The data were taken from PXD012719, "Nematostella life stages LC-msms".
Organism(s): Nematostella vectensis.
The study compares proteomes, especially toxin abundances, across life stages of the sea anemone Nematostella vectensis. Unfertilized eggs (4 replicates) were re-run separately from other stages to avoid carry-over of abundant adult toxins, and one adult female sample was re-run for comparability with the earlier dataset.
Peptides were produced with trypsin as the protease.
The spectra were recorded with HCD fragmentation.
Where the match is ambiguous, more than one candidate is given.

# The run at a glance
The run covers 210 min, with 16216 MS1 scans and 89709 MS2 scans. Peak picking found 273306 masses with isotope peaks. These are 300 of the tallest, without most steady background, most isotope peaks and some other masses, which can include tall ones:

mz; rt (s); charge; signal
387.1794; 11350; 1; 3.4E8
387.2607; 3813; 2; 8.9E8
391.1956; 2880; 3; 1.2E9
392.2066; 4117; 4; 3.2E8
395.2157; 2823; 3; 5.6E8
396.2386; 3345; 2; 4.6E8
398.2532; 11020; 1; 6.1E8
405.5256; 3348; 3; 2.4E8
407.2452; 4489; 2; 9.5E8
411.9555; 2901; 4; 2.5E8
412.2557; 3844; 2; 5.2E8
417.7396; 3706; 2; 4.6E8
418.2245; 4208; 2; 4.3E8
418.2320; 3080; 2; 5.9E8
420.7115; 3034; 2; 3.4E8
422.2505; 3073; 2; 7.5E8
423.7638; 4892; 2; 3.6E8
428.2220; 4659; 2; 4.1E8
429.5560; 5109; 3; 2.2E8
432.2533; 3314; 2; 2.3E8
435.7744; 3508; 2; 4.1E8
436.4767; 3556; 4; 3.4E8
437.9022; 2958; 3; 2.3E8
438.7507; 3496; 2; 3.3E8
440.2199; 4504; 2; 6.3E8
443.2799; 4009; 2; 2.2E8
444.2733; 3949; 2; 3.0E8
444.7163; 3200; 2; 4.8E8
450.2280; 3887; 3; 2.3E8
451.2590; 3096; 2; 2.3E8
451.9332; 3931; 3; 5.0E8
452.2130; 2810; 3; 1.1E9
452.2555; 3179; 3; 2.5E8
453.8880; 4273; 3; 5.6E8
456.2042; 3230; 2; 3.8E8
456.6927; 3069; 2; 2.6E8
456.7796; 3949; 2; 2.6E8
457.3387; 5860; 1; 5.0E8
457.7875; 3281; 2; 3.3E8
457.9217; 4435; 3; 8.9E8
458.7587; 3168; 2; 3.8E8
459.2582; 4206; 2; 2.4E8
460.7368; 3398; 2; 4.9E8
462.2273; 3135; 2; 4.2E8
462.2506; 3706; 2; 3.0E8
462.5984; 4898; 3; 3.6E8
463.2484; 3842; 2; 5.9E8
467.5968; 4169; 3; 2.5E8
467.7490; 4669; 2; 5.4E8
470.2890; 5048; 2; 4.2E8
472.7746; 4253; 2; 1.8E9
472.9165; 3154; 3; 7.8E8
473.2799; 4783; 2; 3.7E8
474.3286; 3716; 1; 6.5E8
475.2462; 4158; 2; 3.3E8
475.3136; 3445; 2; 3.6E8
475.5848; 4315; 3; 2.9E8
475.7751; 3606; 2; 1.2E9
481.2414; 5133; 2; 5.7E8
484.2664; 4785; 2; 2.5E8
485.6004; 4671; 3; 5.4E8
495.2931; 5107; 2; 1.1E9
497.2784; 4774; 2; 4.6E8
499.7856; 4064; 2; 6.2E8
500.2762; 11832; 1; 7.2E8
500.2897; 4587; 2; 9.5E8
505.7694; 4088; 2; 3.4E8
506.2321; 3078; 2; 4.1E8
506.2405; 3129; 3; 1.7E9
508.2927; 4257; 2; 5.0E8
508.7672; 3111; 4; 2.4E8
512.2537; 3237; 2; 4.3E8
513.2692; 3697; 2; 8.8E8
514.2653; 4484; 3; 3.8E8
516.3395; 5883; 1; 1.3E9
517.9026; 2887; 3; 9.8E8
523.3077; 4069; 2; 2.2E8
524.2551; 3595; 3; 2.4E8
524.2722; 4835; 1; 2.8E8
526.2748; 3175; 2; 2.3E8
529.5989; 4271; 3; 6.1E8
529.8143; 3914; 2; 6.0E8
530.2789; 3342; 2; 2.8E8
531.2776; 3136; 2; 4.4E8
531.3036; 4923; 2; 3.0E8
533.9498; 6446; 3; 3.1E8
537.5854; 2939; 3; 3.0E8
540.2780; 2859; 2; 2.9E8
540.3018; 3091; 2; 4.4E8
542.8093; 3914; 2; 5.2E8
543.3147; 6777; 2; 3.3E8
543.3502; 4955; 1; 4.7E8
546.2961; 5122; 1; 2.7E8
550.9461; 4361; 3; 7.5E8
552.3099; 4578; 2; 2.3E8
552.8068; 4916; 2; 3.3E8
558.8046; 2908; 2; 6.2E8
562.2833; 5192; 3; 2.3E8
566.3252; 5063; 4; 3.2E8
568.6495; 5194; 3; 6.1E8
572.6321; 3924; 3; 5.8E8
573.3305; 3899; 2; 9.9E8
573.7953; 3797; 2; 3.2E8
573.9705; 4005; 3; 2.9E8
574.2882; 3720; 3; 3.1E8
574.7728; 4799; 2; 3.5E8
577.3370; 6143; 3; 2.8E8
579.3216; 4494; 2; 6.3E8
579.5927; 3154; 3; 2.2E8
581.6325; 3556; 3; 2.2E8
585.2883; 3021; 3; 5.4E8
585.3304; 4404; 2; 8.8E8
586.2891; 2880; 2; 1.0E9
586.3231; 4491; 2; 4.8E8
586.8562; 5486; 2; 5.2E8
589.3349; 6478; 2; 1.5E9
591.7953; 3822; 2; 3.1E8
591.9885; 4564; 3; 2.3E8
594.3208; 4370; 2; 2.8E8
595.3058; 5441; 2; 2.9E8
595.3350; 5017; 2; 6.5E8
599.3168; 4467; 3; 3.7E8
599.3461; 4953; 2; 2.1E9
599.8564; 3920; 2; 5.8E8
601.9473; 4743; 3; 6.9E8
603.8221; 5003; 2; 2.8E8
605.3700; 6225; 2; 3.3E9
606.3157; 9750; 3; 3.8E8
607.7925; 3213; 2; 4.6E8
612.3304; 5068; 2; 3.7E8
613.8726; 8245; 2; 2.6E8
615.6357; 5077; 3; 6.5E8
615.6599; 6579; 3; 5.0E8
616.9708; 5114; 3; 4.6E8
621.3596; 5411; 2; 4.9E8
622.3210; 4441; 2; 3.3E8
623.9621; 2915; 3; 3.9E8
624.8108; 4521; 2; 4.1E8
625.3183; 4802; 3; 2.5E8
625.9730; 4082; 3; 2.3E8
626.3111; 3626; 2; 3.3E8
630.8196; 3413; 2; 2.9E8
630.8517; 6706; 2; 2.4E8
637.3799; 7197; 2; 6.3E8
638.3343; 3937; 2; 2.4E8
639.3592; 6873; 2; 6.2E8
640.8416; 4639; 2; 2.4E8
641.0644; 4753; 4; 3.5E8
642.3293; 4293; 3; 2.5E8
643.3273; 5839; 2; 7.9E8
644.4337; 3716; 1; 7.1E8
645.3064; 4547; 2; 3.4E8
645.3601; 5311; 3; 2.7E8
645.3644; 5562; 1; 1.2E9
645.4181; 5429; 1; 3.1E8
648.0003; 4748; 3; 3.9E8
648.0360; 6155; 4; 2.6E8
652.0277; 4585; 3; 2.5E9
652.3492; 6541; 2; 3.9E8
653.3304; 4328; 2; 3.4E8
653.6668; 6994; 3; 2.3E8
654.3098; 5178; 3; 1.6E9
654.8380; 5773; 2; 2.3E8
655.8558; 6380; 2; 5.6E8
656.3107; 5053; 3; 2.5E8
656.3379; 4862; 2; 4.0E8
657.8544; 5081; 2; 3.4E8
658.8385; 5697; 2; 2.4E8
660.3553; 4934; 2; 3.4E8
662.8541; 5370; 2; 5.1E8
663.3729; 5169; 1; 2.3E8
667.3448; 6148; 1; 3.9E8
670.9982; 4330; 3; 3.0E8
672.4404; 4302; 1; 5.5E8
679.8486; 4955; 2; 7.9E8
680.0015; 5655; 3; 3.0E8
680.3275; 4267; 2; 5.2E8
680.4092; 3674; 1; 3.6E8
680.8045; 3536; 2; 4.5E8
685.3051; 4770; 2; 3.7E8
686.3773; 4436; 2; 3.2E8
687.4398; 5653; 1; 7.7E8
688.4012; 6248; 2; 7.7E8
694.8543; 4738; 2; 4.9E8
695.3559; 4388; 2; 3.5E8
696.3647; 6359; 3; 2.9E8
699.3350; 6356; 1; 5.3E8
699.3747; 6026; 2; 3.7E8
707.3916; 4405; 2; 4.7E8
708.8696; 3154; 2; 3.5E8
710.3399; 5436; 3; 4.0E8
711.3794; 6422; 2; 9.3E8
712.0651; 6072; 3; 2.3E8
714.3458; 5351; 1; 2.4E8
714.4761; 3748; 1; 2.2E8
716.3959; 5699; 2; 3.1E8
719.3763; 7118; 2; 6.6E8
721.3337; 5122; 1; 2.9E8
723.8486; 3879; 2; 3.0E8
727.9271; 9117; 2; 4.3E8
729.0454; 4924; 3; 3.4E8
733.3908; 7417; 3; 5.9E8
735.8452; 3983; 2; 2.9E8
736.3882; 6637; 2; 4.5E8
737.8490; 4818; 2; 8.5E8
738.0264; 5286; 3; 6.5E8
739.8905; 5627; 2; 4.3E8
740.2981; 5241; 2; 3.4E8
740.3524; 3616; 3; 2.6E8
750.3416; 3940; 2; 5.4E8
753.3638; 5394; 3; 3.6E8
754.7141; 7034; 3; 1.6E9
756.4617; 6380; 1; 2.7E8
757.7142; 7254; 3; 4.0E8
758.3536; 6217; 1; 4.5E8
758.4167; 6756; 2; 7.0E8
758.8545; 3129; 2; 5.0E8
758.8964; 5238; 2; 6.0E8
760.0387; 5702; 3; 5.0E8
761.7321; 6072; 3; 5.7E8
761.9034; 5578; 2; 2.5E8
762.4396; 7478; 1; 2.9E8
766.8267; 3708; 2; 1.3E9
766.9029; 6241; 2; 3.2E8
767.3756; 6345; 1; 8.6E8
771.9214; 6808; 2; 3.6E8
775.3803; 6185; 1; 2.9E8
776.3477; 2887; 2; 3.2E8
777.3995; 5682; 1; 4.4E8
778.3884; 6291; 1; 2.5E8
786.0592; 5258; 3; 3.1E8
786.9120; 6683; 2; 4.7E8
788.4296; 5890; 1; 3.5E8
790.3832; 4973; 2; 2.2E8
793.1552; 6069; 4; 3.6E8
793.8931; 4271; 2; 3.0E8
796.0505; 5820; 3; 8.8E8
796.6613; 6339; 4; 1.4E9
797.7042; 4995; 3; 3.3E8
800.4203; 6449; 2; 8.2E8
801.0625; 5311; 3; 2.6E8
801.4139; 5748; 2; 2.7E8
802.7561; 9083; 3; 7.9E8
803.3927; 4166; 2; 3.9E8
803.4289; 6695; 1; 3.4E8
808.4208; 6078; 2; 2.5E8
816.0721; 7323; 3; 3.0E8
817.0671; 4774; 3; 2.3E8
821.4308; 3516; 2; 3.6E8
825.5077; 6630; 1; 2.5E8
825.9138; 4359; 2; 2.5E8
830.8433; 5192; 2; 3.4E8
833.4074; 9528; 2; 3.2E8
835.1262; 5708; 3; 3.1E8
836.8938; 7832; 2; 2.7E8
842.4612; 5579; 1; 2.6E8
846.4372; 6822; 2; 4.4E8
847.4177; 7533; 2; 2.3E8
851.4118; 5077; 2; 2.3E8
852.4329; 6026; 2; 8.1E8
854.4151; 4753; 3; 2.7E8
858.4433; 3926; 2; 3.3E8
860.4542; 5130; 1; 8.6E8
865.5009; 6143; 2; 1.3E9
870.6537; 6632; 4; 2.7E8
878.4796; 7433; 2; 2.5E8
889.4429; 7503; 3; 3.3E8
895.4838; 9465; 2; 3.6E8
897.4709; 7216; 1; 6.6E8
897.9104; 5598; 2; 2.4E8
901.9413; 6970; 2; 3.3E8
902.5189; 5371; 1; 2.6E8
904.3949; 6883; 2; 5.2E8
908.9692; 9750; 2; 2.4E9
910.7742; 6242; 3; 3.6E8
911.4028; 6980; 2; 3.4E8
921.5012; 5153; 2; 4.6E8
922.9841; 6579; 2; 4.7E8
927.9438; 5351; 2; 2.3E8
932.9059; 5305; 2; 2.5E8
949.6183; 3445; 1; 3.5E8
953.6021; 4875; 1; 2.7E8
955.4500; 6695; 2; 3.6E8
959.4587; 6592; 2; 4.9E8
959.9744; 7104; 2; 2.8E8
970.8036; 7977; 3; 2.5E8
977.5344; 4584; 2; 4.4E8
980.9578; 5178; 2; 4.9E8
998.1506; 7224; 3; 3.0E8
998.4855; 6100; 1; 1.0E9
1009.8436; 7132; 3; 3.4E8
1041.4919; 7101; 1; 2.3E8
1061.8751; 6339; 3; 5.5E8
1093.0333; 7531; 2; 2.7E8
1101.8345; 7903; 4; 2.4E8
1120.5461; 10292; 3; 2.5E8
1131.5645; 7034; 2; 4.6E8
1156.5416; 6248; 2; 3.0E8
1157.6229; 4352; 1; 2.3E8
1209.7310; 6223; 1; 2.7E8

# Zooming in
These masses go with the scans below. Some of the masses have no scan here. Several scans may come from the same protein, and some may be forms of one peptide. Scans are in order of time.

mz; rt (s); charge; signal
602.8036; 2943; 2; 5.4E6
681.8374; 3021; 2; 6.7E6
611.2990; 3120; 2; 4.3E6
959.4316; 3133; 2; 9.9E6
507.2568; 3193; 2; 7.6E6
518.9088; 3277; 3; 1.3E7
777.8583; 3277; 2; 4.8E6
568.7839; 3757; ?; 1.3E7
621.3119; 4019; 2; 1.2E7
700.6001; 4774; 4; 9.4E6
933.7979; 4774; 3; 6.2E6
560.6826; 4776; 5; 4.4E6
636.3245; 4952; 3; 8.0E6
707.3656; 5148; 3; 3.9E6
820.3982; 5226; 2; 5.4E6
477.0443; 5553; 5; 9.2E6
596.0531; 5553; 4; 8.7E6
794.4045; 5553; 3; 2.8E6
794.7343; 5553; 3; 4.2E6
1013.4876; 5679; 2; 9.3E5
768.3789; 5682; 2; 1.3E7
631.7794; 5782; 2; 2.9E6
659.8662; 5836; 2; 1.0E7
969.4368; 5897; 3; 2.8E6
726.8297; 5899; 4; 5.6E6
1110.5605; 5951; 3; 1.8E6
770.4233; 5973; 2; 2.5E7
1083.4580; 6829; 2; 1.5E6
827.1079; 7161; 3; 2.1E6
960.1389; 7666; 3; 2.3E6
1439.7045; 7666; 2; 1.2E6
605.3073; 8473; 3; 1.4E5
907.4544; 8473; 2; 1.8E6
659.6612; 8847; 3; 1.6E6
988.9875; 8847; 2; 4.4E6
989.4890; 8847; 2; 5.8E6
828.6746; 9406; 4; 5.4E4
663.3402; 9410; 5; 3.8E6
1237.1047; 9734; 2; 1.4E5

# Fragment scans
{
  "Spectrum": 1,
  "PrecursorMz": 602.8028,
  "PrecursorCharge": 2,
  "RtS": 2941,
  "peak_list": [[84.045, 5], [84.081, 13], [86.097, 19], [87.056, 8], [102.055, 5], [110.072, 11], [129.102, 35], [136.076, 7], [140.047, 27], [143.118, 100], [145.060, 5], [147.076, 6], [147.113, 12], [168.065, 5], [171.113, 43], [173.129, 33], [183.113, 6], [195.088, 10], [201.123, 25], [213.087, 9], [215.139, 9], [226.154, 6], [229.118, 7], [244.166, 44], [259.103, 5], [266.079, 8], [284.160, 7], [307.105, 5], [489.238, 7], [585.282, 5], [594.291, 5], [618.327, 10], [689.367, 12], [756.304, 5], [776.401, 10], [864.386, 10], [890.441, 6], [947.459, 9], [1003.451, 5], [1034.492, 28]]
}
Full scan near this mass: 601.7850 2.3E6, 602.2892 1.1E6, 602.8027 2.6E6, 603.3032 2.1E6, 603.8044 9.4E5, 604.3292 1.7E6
Fragment ions: 84.081: imm. K-NH3; 86.097: imm. L/I; 87.056: imm. N; 129.102: y1-H2O+; 143.118: a2+; 145.060: internal-SG; 147.113: y1+; 171.113: b2+; 215.139: internal-TL; 226.154: y2-H2O+; 244.166: y2+; 259.103: internal-SGN; 594.291: prec-NH3++; 618.327: y5+; 689.367: y6+; 776.401: y7+; 890.441: y8+; 947.459: y9+; 1034.492: y10+
Potential peptides:
#1 AVSGNSAC(+57.02)TLPK, 0.99

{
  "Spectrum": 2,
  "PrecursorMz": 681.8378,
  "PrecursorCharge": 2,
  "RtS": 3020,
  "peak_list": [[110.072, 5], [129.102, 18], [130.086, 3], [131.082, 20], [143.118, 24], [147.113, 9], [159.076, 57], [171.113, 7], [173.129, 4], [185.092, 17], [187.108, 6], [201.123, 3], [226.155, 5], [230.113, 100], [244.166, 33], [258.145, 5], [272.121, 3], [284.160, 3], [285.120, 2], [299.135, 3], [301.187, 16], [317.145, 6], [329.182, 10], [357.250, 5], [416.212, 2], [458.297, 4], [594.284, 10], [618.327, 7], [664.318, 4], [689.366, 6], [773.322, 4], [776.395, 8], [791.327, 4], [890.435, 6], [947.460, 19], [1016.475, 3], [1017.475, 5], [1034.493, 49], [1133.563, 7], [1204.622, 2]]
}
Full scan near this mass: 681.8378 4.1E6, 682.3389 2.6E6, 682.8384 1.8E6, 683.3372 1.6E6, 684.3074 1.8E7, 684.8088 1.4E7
Against scan 1, the neutral mass is about 158.07 Da heavier. The peaks in common include that scan's y1+, y2+, y5+, y6+, y7+, y8+, y9+ and y10+. Moved by the same mass: that scan's b2+ to 329.182 (b4+ here).
Fragment ions: 129.102: y1-H2O+; 130.086: y1-NH3+; 131.082: a2+; 143.118: internal-AV-CO; 147.113: y1+; 159.076: b2+; 171.113: internal-AV; 187.108: internal-VS; 226.155: y2-H2O+; 230.113: b3+; 244.166: y2+; 258.145: internal-AVS; 301.187: a4+; 329.182: b4+; 357.250: y3+; 416.212: b5+; 458.297: y4+; 594.284: y12-NH3++; 618.327: y5+; 689.366: y6+; 776.395: y7+; 890.435: y8+; 947.460: y9+; 1016.475: y10-H2O+; 1017.475: y10-NH3+; 1034.493: y10+; 1133.563: y11+
Potential peptides:
#1 SAAVSGNSAC(+57.02)TLPK, 0.99

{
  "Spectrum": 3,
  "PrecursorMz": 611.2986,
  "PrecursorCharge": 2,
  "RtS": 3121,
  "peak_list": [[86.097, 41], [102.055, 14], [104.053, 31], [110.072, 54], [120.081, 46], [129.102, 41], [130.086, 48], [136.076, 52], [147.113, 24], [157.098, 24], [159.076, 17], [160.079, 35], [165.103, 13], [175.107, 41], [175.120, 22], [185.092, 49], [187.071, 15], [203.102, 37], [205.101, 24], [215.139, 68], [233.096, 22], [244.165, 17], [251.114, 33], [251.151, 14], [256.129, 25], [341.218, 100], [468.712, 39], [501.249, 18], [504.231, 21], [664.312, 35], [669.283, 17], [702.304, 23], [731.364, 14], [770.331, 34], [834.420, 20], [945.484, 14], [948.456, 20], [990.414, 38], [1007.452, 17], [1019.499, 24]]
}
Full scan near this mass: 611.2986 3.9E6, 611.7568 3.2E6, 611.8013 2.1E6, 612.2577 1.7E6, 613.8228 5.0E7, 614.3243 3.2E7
Fragment ions: 86.097: imm. L/I; 129.102: y1-H2O+; 130.086: y1-NH3+; 136.076: imm. Y; 147.113: y1+; 175.107: a2+; 185.092: b2-H2O+; 203.102: b2+; 244.165: y2+; 256.129: b3-H2O+; 341.218: y3+; 501.249: y4+; 664.312: y5+; 834.420: y7+; 948.456: y8+; 1019.499: y9+
Potential peptides:
#1 TTANGIYC(+57.02)PPK, 0.99

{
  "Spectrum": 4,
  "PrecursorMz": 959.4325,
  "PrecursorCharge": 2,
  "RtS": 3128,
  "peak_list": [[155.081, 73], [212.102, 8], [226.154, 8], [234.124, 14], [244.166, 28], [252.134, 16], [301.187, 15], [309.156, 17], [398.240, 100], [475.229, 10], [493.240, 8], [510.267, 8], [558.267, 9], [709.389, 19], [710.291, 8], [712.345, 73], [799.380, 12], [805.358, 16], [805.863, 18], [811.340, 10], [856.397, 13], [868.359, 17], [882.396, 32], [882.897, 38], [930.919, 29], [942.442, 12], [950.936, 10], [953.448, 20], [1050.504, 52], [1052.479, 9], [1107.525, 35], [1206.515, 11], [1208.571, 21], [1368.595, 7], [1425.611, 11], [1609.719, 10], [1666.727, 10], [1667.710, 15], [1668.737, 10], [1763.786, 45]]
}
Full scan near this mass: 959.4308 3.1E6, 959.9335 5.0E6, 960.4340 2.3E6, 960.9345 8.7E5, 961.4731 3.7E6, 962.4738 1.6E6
Fragment ions: nothing assigned
Potential peptides: unassigned

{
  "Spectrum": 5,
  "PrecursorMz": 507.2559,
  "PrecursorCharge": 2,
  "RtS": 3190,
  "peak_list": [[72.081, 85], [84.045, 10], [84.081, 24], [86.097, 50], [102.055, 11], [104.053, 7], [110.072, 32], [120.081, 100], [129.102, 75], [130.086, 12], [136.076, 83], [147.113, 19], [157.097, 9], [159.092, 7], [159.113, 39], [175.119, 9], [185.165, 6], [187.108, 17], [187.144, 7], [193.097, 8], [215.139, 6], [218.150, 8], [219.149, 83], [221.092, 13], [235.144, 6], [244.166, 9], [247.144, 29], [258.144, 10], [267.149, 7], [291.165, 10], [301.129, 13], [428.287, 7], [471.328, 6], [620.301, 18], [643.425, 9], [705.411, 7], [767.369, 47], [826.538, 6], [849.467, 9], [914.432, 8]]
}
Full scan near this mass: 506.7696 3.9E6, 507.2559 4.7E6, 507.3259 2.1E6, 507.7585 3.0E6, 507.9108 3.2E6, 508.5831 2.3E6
Fragment ions: 72.081: imm. V; 84.045: imm. Q-NH3; 84.081: imm. K-NH3; 120.081: imm. F; 129.102: y1-H2O+; 130.086: y1-NH3+; 147.113: y1+; 187.108: y2-NH3+; 219.149: a2+; 247.144: b2+; 291.165: y3+; 620.301: y6+; 767.369: y7+; 914.432: y8+
Potential peptides:
#1 VFFNSQSGK, 0.99

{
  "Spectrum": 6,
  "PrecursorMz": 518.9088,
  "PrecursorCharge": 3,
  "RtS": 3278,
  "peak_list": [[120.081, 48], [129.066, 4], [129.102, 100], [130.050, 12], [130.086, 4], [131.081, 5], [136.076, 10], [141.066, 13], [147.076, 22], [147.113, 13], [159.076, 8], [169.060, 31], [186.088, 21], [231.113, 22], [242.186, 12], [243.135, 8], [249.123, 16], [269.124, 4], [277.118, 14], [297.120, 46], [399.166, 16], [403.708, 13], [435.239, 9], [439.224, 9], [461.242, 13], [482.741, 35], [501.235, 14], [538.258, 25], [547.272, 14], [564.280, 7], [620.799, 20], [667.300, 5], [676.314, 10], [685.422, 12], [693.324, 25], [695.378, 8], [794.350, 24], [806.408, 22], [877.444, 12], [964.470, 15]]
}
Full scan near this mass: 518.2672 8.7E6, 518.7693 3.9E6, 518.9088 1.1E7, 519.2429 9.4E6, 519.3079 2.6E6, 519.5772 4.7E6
Fragment ions: 120.081: imm. F; 129.102: y1-H2O+; 130.086: y1-NH3+; 147.113: y1+; 159.076: a2+; 169.060: b2-H2O+; 186.088: internal-GQ; 243.135: internal-LE; 249.123: internal-FE-CO; 277.118: internal-FE; 297.120: b3-H2O+; 403.708: y6++; 435.239: y3+; 439.224: y7++; 482.741: y8++; 538.258: y9-H2O++; 564.280: y4+; 620.799: y10++; 676.314: y11-NH3++; 693.324: y5+; 806.408: y6+; 877.444: y7+; 964.470: y8+
Potential peptides:
#1 EGQFESALEEC(+57.02)KK, 0.99

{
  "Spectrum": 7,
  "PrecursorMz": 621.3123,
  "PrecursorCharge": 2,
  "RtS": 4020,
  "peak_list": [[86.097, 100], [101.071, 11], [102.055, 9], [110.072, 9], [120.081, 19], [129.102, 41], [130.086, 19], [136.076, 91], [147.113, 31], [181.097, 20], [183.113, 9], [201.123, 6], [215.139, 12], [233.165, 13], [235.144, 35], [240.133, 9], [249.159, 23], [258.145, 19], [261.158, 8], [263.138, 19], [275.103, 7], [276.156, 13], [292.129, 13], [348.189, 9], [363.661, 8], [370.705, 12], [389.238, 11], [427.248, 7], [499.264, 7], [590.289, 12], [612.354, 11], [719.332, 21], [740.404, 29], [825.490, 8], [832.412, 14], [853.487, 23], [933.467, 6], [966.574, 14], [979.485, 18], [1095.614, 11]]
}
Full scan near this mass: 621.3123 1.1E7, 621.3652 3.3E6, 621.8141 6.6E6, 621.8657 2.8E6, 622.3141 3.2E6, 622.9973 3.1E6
Fragment ions: 86.097: imm. L/I; 101.071: imm. Q; 120.081: imm. F; 129.102: y1-H2O+; 130.086: y1-NH3+; 136.076: imm. Y; 147.113: y1+; 183.113: internal-IS-H2O; 201.123: internal-IS; 261.158: y2+; 275.103: b2-NH3+; 292.129: b2+; 348.189: y3+; 933.467: y8-NH3+
Potential peptides:
#1 YQQFVDISNK, 0.70

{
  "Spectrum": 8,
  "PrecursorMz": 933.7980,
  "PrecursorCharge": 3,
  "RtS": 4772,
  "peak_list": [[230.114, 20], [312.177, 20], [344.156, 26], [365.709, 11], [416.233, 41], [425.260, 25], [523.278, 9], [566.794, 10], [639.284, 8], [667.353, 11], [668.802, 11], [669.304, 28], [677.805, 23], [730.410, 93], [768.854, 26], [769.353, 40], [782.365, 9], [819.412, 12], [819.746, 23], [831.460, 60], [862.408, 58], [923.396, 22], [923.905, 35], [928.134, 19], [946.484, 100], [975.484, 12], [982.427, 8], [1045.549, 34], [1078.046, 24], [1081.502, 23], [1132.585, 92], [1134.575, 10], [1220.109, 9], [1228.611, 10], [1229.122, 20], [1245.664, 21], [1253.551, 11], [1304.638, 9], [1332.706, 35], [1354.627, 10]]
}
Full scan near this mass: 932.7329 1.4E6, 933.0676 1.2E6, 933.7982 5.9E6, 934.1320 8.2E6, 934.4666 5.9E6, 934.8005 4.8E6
Fragment ions: 230.114: b3+; 312.177: y2+; 344.156: b4+; 365.709: y6++; 416.233: y7++; 425.260: y3+; 523.278: y9++; 566.794: y10++; 639.284: internal-PGFHEA; 668.802: b14-H2O++; 677.805: b14++; 730.410: y6+; 768.854: b16-H2O++; 769.353: b16-NH3++; 782.365: b8+; 831.460: y7+; 946.484: y8+; 982.427: b10+; 1045.549: y9+; 1078.046: y20++; 1081.502: b11+; 1132.585: y10+; 1220.109: y23-NH3++; 1228.611: y23++; 1229.122: y23++ isotope; 1245.664: y11+; 1253.551: b13+; 1304.638: b26-NH3++; 1332.706: y12+
Potential peptides:
#1 TGANPGFHEAVGDTLSLSVDTPAHLHR, 0.99

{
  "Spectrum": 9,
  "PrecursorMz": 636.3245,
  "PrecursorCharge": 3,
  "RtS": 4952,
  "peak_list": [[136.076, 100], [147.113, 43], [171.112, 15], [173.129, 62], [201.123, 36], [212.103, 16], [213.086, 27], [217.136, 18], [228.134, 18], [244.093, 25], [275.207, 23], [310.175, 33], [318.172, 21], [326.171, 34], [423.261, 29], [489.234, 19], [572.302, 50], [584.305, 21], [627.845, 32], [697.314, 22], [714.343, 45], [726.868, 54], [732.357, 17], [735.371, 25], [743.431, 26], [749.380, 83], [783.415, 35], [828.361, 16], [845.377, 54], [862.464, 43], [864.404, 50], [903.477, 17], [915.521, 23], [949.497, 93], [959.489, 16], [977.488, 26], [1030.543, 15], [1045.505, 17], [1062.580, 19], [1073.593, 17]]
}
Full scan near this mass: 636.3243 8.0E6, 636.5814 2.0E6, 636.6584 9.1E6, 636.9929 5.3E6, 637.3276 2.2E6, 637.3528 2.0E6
Fragment ions: 136.076: imm. Y; 147.113: y1+; 173.129: internal-LS-CO; 201.123: internal-LS; 212.103: internal-NP; 213.086: internal-PD; 228.134: internal-LN; 310.175: y2+; 318.172: y5++; 326.171: b3-NH3+; 423.261: y3+; 489.234: internal-PDLY; 697.314: b7-NH3+; 714.343: b7+; 732.357: y6-NH3+; 749.380: y6+; 845.377: b8+; 862.464: y7+; 949.497: y8+; 1045.505: b10+; 1062.580: y9+
Potential peptides:
#1 VKDANGEMLSLNPDLYK, 0.99

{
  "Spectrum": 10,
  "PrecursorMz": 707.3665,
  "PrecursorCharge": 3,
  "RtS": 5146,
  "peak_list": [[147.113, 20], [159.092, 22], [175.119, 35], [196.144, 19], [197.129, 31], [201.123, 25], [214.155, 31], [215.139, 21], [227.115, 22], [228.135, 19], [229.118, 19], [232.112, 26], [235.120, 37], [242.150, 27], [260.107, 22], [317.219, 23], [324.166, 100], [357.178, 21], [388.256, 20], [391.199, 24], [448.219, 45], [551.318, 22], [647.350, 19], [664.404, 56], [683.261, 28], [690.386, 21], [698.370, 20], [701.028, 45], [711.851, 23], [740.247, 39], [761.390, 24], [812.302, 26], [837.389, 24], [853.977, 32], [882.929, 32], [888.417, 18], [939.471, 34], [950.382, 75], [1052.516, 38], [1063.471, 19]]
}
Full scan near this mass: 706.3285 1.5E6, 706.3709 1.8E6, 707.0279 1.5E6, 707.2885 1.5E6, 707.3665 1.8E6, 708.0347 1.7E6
Fragment ions: 175.119: y1+; 214.155: a2+; 242.150: b2+; 357.178: internal-LDQ; 701.028: prec-H2O+++; 711.851: y11++; 761.390: y12++; 837.389: y6+; 882.929: y14++; 939.471: y15++; 1052.516: y8+
Potential peptides:
#1 QLLDQVEQISKEQNYQR as its M+1 isotope, 0.90

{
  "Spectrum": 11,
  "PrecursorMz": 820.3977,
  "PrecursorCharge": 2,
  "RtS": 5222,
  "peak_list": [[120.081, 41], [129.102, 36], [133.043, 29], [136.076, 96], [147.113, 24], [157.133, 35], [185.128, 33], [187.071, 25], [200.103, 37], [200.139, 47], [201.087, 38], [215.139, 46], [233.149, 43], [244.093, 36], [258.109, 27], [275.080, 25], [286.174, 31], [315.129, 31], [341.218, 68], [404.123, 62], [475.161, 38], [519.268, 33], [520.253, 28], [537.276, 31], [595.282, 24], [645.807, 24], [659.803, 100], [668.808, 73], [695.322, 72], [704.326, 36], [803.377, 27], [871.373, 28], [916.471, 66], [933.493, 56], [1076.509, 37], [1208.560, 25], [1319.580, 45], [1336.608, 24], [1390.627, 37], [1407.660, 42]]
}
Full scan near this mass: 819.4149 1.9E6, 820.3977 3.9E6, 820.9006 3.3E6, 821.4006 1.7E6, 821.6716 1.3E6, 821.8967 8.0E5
Fragment ions: 133.043: imm. C(cam); 157.133: internal-AL-CO; 185.128: internal-AL; 187.071: internal-GE; 200.103: b2+; 201.087: internal-EA; 215.139: y2-H2O+; 233.149: y2+; 244.093: internal-GGE; 258.109: internal-GEA; 275.080: internal-C(+57.02)GG; 286.174: y3-H2O+; 315.129: internal-GGEA; 404.123: internal-C(+57.02)GGE; 519.268: b5-H2O+; 520.253: b5-NH3+; 537.276: b5+; 595.282: b11-H2O++; 659.803: b12-H2O++; 668.808: b12++; 695.322: b13-H2O++; 704.326: b13++; 803.377: b7-NH3+; 916.471: b8-NH3+; 933.493: b8+; 1319.580: b12-NH3+; 1336.608: b12+; 1390.627: b13-NH3+
Potential peptides:
#1 QALSHPWIC(+57.02)GGEALT, 0.90

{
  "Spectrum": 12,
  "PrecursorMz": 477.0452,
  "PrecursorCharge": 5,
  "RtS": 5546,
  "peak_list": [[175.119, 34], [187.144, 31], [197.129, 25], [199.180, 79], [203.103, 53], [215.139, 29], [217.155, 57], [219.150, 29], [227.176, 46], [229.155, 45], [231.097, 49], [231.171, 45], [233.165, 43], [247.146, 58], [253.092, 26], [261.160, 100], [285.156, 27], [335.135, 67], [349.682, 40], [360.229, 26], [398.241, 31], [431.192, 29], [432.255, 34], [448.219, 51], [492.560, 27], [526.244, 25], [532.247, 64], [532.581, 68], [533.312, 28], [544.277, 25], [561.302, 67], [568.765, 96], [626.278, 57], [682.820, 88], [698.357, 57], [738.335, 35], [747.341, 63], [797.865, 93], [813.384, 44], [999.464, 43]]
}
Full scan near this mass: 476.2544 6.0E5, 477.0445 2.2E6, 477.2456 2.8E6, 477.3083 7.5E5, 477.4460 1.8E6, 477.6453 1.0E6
Fragment ions: 175.119: y1+; 187.144: internal-LT-CO; 197.129: internal-LT-H2O; 199.180: a2+; 203.103: internal-TE-CO; 215.139: internal-LT; 227.176: b2+; 231.097: internal-TE; 253.092: internal-DH; 285.156: internal-ING; 335.135: internal-NGY; 349.682: y5++; 398.241: b4+; 432.255: y3+; 448.219: internal-INGY; 532.247: y12+++; 532.581: y12+++ isotope; 533.312: a5+; 544.277: b5-NH3+; 561.302: b5+; 568.765: y8++; 626.278: y9++; 682.820: y10++; 698.357: y5+; 738.335: y11-H2O++; 747.341: y11++; 797.865: y12++; 813.384: y6+; 999.464: y7+
Potential peptides:
#1 IINGYLLTEIDHWDHEKER, 0.99

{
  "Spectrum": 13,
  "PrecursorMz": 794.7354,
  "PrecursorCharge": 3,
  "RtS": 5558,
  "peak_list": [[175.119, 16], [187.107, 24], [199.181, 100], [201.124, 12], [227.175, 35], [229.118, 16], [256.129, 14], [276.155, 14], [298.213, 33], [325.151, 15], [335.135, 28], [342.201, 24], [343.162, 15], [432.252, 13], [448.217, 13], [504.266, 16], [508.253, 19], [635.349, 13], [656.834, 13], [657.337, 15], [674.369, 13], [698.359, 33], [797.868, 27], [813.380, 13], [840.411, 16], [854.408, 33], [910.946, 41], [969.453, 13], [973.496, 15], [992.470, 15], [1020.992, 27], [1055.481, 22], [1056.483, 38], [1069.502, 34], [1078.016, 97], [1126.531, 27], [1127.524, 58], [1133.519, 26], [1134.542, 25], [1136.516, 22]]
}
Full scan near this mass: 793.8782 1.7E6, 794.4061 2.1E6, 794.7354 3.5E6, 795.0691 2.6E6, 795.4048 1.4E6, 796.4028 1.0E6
Fragment ions: 175.119: y1+; 199.181: a2+; 201.124: internal-ID-CO; 227.175: b2+; 229.118: internal-ID; 335.135: internal-NGY; 432.252: y3+; 448.217: internal-INGY; 698.359: y5+; 797.868: y12++; 813.380: y6+; 854.408: y13++; 910.946: b15++; 992.470: y15++; 1020.992: y16++; 1069.502: y17-NH3++; 1078.016: y17++; 1134.542: y18++; 1136.516: y8+
Potential peptides:
#1 IINGYLLTEIDHWDHEKER as its M+1 isotope, 0.99

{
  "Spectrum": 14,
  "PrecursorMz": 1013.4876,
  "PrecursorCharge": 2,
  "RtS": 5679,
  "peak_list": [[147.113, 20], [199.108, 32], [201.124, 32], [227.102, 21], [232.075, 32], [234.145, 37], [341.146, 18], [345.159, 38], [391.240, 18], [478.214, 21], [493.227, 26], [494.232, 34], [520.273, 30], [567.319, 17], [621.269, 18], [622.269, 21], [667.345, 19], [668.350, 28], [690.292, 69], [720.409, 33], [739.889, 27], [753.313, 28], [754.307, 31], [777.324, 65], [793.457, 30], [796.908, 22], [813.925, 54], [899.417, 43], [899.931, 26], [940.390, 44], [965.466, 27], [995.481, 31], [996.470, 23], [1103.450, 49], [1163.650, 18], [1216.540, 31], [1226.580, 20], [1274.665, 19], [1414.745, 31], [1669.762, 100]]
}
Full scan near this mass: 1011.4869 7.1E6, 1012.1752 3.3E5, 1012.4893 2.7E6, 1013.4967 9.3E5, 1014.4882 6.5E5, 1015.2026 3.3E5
Fragment ions: 147.113: y1+; 201.124: a2+; 234.145: y2+; 341.146: internal-PEN; 478.214: y4+; 690.292: y6+; 777.324: y7+; 940.390: y8+; 1103.450: y9+; 1216.540: y10+; 1669.762: y14+
Potential peptides:
#1 DLKPENLLYYSPDEDSK, 0.99

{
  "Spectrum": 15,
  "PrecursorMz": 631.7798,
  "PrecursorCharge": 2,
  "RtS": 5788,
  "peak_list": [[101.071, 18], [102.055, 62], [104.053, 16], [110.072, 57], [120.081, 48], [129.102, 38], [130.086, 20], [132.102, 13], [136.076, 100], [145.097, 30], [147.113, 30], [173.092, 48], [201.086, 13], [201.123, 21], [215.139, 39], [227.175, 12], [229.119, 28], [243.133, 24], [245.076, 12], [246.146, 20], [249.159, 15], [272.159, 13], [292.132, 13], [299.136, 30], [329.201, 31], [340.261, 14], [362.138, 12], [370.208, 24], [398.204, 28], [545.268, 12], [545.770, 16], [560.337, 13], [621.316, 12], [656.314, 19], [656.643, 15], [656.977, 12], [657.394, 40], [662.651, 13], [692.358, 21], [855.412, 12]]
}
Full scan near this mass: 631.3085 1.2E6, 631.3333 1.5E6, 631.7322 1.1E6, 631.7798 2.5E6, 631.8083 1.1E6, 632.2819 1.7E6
Fragment ions: 102.055: a1+; 104.053: imm. M; 120.081: imm. F; 136.076: imm. Y; 245.076: b2+; 621.316: y5+; 692.358: y6+; 855.412: y7+
Potential peptides:
#1 EDYYAMFAPR, 0.90

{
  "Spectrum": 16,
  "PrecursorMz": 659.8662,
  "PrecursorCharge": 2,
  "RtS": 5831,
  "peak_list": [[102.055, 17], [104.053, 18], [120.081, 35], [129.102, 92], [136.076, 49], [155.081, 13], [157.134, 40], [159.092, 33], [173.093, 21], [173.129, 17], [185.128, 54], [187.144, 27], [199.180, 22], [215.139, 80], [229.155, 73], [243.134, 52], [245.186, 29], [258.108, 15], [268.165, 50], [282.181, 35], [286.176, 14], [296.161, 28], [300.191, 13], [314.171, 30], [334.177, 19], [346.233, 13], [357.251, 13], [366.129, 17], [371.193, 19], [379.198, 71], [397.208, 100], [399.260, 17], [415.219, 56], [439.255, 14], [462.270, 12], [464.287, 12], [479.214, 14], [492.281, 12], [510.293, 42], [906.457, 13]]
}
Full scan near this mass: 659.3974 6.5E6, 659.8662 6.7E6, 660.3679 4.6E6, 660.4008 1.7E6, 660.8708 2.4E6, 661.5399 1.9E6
Fragment ions: 102.055: imm. E; 136.076: imm. Y; 157.134: a2+; 185.128: b2+; 229.155: y2+; 258.108: internal-AEG; 286.176: a3+; 296.161: b3-H2O+; 314.171: b3+; 334.177: internal-GLY; 357.251: y3+; 366.129: internal-YSD; 371.193: b4+; 479.214: internal-LYSD
Potential peptides:
#1 IAEGLYSDLKPL, 0.75

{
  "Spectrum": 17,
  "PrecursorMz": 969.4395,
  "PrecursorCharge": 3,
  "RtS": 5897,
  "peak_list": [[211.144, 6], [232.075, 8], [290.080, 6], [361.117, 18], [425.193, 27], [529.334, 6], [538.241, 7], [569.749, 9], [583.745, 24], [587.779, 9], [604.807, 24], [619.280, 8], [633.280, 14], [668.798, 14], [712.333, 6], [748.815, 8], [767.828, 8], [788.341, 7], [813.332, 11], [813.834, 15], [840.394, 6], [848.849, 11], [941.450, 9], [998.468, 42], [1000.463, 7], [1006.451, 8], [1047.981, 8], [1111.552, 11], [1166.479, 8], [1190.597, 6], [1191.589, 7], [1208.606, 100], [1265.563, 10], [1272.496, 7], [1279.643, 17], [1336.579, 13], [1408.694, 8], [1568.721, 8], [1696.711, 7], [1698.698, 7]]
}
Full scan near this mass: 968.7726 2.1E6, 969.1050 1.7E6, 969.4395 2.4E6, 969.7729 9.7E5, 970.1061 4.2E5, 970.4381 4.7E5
Fragment ions: 211.144: internal-PL; 232.075: internal-AC(+57.02); 290.080: internal-C(+57.02)E; 361.117: internal-AC(+57.02)E; 425.193: b3+; 583.745: b9++; 604.807: y10++; 633.280: b10++; 668.798: b11++; 712.333: y5+; 748.815: b12++; 788.341: b6+; 813.332: b13++; 813.834: b13++ isotope; 840.394: y6+; 848.849: b14++; 941.450: y7+; 998.468: y8+; 1006.451: b8+; 1111.552: y9+; 1166.479: b9+; 1190.597: y10-H2O+; 1191.589: y10-NH3+; 1208.606: y10+; 1265.563: b10+; 1279.643: y11+; 1336.579: b11+; 1408.694: y12+; 1568.721: y13+; 1696.711: b14+
Potential peptides:
#1 TWHPEHFAC(+57.02)VAC(+57.02)EAPLGTQNFFER as its M+2 isotope, 0.99

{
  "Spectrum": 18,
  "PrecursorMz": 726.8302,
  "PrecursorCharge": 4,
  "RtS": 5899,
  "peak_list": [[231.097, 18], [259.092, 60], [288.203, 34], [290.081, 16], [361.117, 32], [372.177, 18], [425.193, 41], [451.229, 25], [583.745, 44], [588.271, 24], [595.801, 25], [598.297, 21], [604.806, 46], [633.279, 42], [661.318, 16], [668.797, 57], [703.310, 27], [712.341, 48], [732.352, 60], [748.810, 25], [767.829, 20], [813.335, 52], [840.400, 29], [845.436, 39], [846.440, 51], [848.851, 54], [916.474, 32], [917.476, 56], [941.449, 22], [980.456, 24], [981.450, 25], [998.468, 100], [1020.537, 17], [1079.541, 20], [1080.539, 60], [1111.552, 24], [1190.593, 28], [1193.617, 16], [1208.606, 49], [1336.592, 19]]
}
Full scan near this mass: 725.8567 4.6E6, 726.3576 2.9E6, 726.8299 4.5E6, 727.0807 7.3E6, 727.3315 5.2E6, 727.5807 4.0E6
Fragment ions: 290.081: internal-C(+57.02)E; 361.117: internal-AC(+57.02)E; 425.193: b3+; 451.229: y3+; 583.745: b9++; 595.801: y10-H2O++; 598.297: y4+; 604.806: y10++; 633.279: b10++; 668.797: b11++; 712.341: y5+; 748.810: b12++; 813.335: b13++; 840.400: y6+; 848.851: b14++; 941.449: y7+; 980.456: y8-H2O+; 981.450: y8-NH3+; 998.468: y8+; 1111.552: y9+; 1190.593: y10-H2O+; 1208.606: y10+; 1336.592: b11+
Potential peptides:
#1 TWHPEHFAC(+57.02)VAC(+57.02)EAPLGTQNFFER, 0.99

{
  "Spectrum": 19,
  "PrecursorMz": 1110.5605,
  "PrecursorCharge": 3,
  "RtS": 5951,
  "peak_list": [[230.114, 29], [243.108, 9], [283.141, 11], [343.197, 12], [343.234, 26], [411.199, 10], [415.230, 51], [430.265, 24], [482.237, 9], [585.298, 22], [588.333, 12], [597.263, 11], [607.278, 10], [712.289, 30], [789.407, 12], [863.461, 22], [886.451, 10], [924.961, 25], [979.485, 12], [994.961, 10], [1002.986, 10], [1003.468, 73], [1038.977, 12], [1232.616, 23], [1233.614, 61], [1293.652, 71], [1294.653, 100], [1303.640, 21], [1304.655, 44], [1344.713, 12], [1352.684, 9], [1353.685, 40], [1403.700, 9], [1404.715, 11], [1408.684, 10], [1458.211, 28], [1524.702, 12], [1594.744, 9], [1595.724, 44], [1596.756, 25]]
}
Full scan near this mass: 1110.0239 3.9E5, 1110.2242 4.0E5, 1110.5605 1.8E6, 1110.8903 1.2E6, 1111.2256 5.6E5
Fragment ions: 230.114: b2+; 343.197: b3+; 415.230: y4+; 789.407: b13++; 886.451: y8+; 924.961: b16++; 1403.700: y26-NH3++
Potential peptides:
#1 TQLYDENIKDFLPSSPGIGMHVEVKDPNGK as its M+1 isotope, 0.55

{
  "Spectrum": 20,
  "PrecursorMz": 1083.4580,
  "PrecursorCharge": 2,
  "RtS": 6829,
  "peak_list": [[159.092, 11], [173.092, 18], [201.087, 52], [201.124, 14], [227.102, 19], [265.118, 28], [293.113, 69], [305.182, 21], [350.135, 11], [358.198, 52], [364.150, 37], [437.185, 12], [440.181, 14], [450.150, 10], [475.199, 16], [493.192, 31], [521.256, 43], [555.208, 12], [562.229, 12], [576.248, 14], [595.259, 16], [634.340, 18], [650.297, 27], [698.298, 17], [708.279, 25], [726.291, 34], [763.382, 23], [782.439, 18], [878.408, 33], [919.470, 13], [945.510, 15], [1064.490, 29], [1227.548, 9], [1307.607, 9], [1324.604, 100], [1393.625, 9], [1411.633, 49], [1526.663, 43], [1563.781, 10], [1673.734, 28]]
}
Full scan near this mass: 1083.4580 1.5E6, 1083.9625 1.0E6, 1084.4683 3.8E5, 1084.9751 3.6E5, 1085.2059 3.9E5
Fragment ions: 159.092: imm. W; 173.092: a2+; 201.087: b2+; 201.124: y2-NH3+; 265.118: internal-EY-CO; 293.113: internal-EY; 305.182: y3+; 350.135: internal-FDS; 364.150: b3+; 440.181: internal-YEF; 493.192: b4+; 521.256: y5+; 555.208: internal-YEFD; 562.229: internal-PYWD; 634.340: y6+; 763.382: y7+; 878.408: y8+; 1064.490: y9+; 1227.548: y10+; 1324.604: y11+; 1393.625: y12-H2O+; 1411.633: y12+; 1526.663: y13+; 1673.734: y14+
Potential peptides:
#1 AEYEFDSPYWDEISESAK, 0.90

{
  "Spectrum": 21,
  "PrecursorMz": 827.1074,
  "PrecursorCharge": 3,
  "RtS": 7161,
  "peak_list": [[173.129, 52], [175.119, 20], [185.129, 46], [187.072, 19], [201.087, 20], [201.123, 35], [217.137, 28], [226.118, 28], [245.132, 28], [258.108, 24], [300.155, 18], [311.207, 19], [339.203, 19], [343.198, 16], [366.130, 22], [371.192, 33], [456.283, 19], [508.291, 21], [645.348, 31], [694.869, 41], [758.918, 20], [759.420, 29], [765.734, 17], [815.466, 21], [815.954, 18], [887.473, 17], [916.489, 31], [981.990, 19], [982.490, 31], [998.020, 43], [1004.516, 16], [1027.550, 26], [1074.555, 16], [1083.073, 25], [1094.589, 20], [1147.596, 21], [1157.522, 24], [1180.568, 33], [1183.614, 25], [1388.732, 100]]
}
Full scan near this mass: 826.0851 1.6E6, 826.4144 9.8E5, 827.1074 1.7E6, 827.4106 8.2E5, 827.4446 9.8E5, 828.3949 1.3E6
Fragment ions: 175.119: y1+; 185.129: b2+; 187.072: internal-EG; 201.087: internal-AE; 258.108: internal-QE; 300.155: internal-EGL; 343.198: a4+; 366.130: internal-YSD; 371.192: b4+; 508.291: y4+; 645.348: y5+; 694.869: y11++; 758.918: y12++; 759.420: y12++ isotope; 815.466: y13++; 887.473: y7+; 916.489: y15++; 998.020: y16++; 1074.555: y18-NH3++; 1083.073: y18++; 1147.596: y19++; 1388.732: y11+
Potential peptides:
#1 IAEGLYSDLKPLYQELHAYVR as its M+1 isotope, 0.99

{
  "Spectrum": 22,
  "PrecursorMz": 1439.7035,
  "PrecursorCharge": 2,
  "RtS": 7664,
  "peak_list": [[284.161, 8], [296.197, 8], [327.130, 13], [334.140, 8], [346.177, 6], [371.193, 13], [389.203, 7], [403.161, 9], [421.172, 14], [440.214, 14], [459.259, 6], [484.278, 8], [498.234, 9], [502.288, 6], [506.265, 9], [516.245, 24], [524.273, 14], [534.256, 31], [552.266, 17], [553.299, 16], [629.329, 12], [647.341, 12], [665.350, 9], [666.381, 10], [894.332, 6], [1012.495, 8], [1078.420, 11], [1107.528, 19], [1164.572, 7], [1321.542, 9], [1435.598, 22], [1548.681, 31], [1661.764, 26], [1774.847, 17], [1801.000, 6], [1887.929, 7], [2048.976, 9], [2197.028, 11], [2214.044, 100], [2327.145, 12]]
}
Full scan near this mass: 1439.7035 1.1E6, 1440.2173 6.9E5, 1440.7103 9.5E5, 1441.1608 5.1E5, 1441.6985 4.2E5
Fragment ions: 327.130: internal-PND; 334.140: b3-H2O+; 389.203: internal-STSI; 421.172: b4-H2O+; 440.214: internal-IPND; 524.273: a5+; 534.256: b5-H2O+; 552.266: b5+; 553.299: internal-PNDII; 647.341: b6-H2O+; 665.350: b6+; 666.381: internal-PNDIII; 894.332: y7+; 1078.420: y9+; 1107.528: y19++; 1321.542: y11+; 1435.598: y12+; 1548.681: y13+; 1661.764: y14+; 1774.847: y15+; 1887.929: y16+; 2197.028: y19-NH3+; 2214.044: y19+; 2327.145: y20+
Potential peptides:
#1 YSTSIIPNDIIILNSRPSPEEEEDF, 0.90

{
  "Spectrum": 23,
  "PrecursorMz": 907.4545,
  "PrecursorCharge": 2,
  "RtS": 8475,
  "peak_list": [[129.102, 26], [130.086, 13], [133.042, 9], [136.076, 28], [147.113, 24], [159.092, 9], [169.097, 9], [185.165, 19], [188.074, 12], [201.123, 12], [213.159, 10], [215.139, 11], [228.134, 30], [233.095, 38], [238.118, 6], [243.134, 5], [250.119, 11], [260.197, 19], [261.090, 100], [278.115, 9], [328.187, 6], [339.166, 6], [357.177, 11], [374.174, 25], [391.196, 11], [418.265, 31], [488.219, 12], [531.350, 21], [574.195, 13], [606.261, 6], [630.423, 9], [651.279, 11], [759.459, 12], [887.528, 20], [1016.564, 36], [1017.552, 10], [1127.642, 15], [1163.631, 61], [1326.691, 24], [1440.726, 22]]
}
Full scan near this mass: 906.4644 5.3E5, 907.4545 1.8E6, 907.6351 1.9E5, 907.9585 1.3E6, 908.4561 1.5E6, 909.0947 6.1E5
Fragment ions: 129.102: y1-H2O+; 130.086: y1-NH3+; 136.076: imm. Y; 147.113: y1+; 185.165: internal-VL-CO; 201.123: internal-LS; 213.159: internal-VL; 215.139: internal-EL-CO; 228.134: internal-LN; 233.095: a2+; 243.134: internal-EL; 250.119: internal-NY-CO; 260.197: y2+; 261.090: b2+; 278.115: internal-NY; 339.166: internal-ELN-H2O; 357.177: internal-ELN; 374.174: b3+; 391.196: internal-LNY; 418.265: y4+; 488.219: b4+; 531.350: y5+; 630.423: y6+; 651.279: b5+; 759.459: y7+; 1016.564: y9+; 1163.631: y10+; 1326.691: y11+; 1440.726: y12+
Potential peptides:
#1 MELNYFEQEVLSAIK, 0.99

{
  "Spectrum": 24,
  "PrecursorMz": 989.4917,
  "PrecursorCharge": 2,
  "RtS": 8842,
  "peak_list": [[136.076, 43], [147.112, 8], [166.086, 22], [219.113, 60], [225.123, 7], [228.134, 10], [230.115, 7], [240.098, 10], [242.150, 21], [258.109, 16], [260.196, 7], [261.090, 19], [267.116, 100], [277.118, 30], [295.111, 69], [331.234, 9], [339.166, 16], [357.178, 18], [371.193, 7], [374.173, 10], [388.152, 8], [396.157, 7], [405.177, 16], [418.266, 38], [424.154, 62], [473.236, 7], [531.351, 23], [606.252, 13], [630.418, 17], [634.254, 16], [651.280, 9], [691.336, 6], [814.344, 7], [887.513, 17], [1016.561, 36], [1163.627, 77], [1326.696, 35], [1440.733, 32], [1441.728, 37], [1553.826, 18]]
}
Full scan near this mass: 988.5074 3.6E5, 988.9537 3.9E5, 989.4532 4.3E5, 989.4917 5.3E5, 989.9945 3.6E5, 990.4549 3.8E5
Fragment ions: 136.076: imm. Y; 147.112: y1+; 228.134: internal-LN; 230.115: internal-EQ-CO; 240.098: internal-EQ-H2O; 258.109: internal-EQ; 260.196: y2+; 261.090: internal-ME; 267.116: a2+; 277.118: internal-FE; 295.111: b2+; 331.234: y3+; 339.166: internal-ELN-H2O; 357.178: internal-ELN; 374.173: internal-MEL; 396.157: a3+; 405.177: internal-FEQ; 418.266: y4+; 424.154: b3+; 531.351: y5+; 630.418: y6+; 634.254: b5-NH3+; 651.280: b5+; 814.344: b6+; 887.513: y8+; 1016.561: y9+; 1163.627: y10+; 1326.696: y11+; 1440.733: y12+; 1441.728: y12+ isotope; 1553.826: y13+
Potential peptides:
#1 YMELNYFEQEVLSAIK as its M+1 isotope, 0.99

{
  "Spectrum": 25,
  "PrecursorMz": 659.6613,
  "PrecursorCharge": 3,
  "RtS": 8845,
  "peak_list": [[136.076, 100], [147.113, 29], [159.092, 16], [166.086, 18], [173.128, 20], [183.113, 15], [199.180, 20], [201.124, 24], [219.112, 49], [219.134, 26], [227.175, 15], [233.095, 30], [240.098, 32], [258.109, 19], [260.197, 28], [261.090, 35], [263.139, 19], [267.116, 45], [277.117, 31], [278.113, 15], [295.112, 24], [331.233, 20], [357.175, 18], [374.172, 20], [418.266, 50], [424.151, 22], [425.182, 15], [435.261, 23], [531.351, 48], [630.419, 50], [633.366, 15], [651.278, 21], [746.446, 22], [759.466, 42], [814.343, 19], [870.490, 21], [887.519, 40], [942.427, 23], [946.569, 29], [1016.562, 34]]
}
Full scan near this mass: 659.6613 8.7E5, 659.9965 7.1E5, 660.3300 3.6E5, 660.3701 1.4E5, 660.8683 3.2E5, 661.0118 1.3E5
Compared with scan 23, the neutral mass is about 163.07 Da heavier. Recurring here: scan 23's y1+, y2+, y4+, y5+, y6+, y7+ and y9+. Moved by the same mass: that scan's b2+ to 424.151 (b3+ here), b4+ to 651.278 (b5+ here), b5+ to 814.343 (b6+ here).
Fragment ions: 136.076: imm. Y; 147.113: y1+; 201.124: y4-NH3++; 233.095: internal-ME-CO; 240.098: internal-EQ-H2O; 258.109: internal-EQ; 260.197: y2+; 261.090: internal-ME; 267.116: a2+; 277.117: internal-FE; 278.113: internal-NY; 295.112: b2+; 331.233: y3+; 357.175: internal-ELN; 374.172: internal-MEL; 418.266: y4+; 424.151: b3+; 425.182: internal-NYF; 435.261: y8-H2O++; 531.351: y5+; 630.419: y6+; 651.278: b5+; 759.466: y7+; 814.343: b6+; 870.490: y8-NH3+; 887.519: y8+; 1016.562: y9+
Potential peptides:
#1 YMELNYFEQEVLSAIK, 0.99

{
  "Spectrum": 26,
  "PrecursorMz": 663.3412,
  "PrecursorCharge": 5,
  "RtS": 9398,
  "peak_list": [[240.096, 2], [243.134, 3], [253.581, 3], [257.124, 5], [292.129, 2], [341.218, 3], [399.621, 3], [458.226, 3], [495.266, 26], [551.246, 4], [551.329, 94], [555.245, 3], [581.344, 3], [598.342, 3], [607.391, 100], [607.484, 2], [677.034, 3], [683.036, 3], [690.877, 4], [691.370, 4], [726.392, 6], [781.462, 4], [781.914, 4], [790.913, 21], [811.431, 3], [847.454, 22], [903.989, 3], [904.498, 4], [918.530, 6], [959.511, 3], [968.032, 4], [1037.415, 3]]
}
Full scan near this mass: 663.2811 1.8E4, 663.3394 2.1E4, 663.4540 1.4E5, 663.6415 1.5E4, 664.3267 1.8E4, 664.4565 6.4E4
Fragment ions: 341.218: internal-LVQ; 581.344: y5+; 690.877: y12++; 726.392: y13++; 781.462: y7+; 781.914: y14-H2O++; 790.913: y14++; 847.454: y15++; 903.989: y16++; 904.498: y16++ isotope; 918.530: y8+; 959.511: y26+++; 968.032: y17++; 1037.415: b10+
Potential peptides:
#1 GNYTEQDASALVQQILEAADYLHSLGIVHR as its M+1 isotope, 0.90

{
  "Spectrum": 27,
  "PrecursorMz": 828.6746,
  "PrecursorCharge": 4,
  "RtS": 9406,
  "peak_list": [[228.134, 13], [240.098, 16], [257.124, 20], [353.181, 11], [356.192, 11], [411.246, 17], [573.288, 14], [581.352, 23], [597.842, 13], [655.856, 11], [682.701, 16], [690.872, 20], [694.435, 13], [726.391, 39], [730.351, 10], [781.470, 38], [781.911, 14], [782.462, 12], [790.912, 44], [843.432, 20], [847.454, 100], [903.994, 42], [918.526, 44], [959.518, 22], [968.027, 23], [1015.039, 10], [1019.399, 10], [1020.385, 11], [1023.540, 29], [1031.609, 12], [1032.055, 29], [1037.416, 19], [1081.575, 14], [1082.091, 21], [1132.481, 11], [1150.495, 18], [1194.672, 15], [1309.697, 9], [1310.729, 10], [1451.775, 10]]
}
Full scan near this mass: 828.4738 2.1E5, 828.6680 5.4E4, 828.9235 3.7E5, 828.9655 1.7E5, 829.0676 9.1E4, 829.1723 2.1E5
Fragment ions: 228.134: internal-VQ; 257.124: internal-QQ; 356.192: internal-VQQ; 411.246: y3+; 581.352: y5+; 597.842: y10++; 690.872: y12++; 694.435: y6+; 726.391: y13++; 781.470: y7+; 781.911: y14-H2O++; 790.912: y14++; 847.454: y15++; 903.994: y16++; 918.526: y8+; 968.027: y17++; 1019.399: b10-H2O+; 1020.385: b10-NH3+; 1023.540: y18-NH3++; 1031.609: y9+; 1032.055: y18++; 1037.416: b10+; 1132.481: b11-H2O+; 1150.495: b11+; 1194.672: y10+; 1309.697: y11+; 1451.775: y13+
Potential peptides:
#1 GNYTEQDASALVQQILEAADYLHSLGIVHR, 0.99

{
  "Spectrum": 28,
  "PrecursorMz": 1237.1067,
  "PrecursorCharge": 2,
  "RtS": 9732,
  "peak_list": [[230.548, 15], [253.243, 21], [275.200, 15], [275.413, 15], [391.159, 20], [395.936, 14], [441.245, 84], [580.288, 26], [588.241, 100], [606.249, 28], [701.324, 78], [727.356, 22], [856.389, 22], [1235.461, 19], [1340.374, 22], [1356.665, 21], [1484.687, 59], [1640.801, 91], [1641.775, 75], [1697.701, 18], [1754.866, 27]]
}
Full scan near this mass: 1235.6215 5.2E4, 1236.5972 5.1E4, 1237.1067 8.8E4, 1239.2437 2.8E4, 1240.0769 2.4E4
Fragment ions: nothing assigned
Potential peptides: unassigned

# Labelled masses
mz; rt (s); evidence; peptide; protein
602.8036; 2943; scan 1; AVSGNSAC(+57.02)TLPK; BPTI/Kunitz inhibitor domain-containing protein (A7T2J6)
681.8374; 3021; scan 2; SAAVSGNSAC(+57.02)TLPK; BPTI/Kunitz inhibitor domain-containing protein (A7T2J6)
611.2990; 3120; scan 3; TTANGIYC(+57.02)PPK; PCI domain-containing protein (A7SXG5)
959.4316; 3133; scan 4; unknown; -
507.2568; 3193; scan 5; VFFNSQSGK; BPTI/Kunitz inhibitor domain-containing protein (A7T2J6)
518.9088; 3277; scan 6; EGQFESALEEC(+57.02)KK; HSac2 domain-containing protein (A7SQI5)
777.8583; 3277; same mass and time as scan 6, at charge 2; EGQFESALEEC(+57.02)KK; HSac2 domain-containing protein (A7SQI5)
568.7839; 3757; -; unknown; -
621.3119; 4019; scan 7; YQQFVDISNK (uncertain); Angiotensin-converting enzyme (A7SEG1), if the peptide is right
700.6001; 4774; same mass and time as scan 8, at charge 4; TGANPGFHEAVGDTLSLSVDTPAHLHR; Angiotensin-converting enzyme (A7SEG1)
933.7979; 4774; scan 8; TGANPGFHEAVGDTLSLSVDTPAHLHR; Angiotensin-converting enzyme (A7SEG1)
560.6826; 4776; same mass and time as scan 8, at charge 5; TGANPGFHEAVGDTLSLSVDTPAHLHR; Angiotensin-converting enzyme (A7SEG1)
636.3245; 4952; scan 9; VKDANGEMLSLNPDLYK; Angiotensin-converting enzyme (A7SEG1)
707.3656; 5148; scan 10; QLLDQVEQISKEQNYQR as its M+1 isotope; GOLD domain-containing protein (A7SK51)
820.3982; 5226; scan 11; QALSHPWIC(+57.02)GGEALT; Protein kinase domain-containing protein (A7SJ85)
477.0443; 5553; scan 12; IINGYLLTEIDHWDHEKER; HSac2 domain-containing protein (A7SQI5)
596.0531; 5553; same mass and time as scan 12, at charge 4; IINGYLLTEIDHWDHEKER; HSac2 domain-containing protein (A7SQI5)
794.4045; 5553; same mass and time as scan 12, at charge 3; IINGYLLTEIDHWDHEKER; HSac2 domain-containing protein (A7SQI5)
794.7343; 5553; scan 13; IINGYLLTEIDHWDHEKER as its M+1 isotope; HSac2 domain-containing protein (A7SQI5)
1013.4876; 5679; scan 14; DLKPENLLYYSPDEDSK; Protein kinase domain-containing protein (A7SJ85)
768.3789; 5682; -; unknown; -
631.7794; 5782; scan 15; EDYYAMFAPR; LIM zinc-binding domain-containing protein (A7S548)
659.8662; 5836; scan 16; IAEGLYSDLKPL (uncertain); Angiotensin-converting enzyme (A7SEG1), if the peptide is right
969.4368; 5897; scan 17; TWHPEHFAC(+57.02)VAC(+57.02)EAPLGTQNFFER as its M+2 isotope; LIM zinc-binding domain-containing protein (A7S548)
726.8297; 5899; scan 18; TWHPEHFAC(+57.02)VAC(+57.02)EAPLGTQNFFER; LIM zinc-binding domain-containing protein (A7S548)
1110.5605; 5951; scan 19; TQLYDENIKDFLPSSPGIGMHVEVKDPNGK as its M+1 isotope (uncertain); GOLD domain-containing protein (A7SK51), if the peptide is right
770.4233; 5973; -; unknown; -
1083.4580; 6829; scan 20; AEYEFDSPYWDEISESAK; Protein kinase domain-containing protein (A7SJ85)
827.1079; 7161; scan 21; IAEGLYSDLKPLYQELHAYVR as its M+1 isotope; Angiotensin-converting enzyme (A7SEG1)
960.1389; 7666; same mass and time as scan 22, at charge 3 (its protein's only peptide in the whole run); YSTSIIPNDIIILNSRPSPEEEEDF; Single-stranded DNA-binding protein, mitochondrial (A7SEZ5) (rests on one peptide)
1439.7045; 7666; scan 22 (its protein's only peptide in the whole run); YSTSIIPNDIIILNSRPSPEEEEDF; Single-stranded DNA-binding protein, mitochondrial (A7SEZ5) (rests on one peptide)
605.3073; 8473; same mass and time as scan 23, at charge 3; MELNYFEQEVLSAIK; HSac2 domain-containing protein (A7SQI5)
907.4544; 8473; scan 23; MELNYFEQEVLSAIK; HSac2 domain-containing protein (A7SQI5)
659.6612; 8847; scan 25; YMELNYFEQEVLSAIK; HSac2 domain-containing protein (A7SQI5)
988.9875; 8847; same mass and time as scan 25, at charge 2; YMELNYFEQEVLSAIK; HSac2 domain-containing protein (A7SQI5)
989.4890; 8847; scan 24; YMELNYFEQEVLSAIK as its M+1 isotope; HSac2 domain-containing protein (A7SQI5)
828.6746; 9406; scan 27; GNYTEQDASALVQQILEAADYLHSLGIVHR; Protein kinase domain-containing protein (A7SJ85)
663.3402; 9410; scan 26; GNYTEQDASALVQQILEAADYLHSLGIVHR as its M+1 isotope; Protein kinase domain-containing protein (A7SJ85)
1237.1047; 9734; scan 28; unknown; -

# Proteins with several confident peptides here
- Scans 1, 2 and 5: 3 peptides of BPTI/Kunitz inhibitor domain-containing protein (NEMVEDRAFT_v1g143195, A7T2J6). These scans cover residues 5-18 and 30-38 of its 66 residues.
- Scans 6, 12, 13, 23, 24 and 25: 4 peptides of HSac2 domain-containing protein (NEMVEDRAFT_v1g127574, A7SQI5). These scans cover residues 6-18, 28-46 and 146-161 of its 212 residues.
- Scans 8, 9 and 21: 3 peptides of Angiotensin-converting enzyme (NEMVEDRAFT_v1g210990, A7SEG1). These scans cover residues 134-150, 215-235 and 383-409 of its 633 residues. Scans 7 and 16 may belong here too.
- Scans 11, 14, 20, 26 and 27: 4 peptides of Protein kinase domain-containing protein (NEMVEDRAFT_v1g120257, A7SJ85). These scans cover residues 108-154, 230-247 and 266-280 of its 305 residues.
- Scans 15, 17 and 18: 2 peptides of LIM zinc-binding domain-containing protein (NEMVEDRAFT_v1g104924, A7S548). These scans cover residues 44-67 and 134-143 of its 259 residues.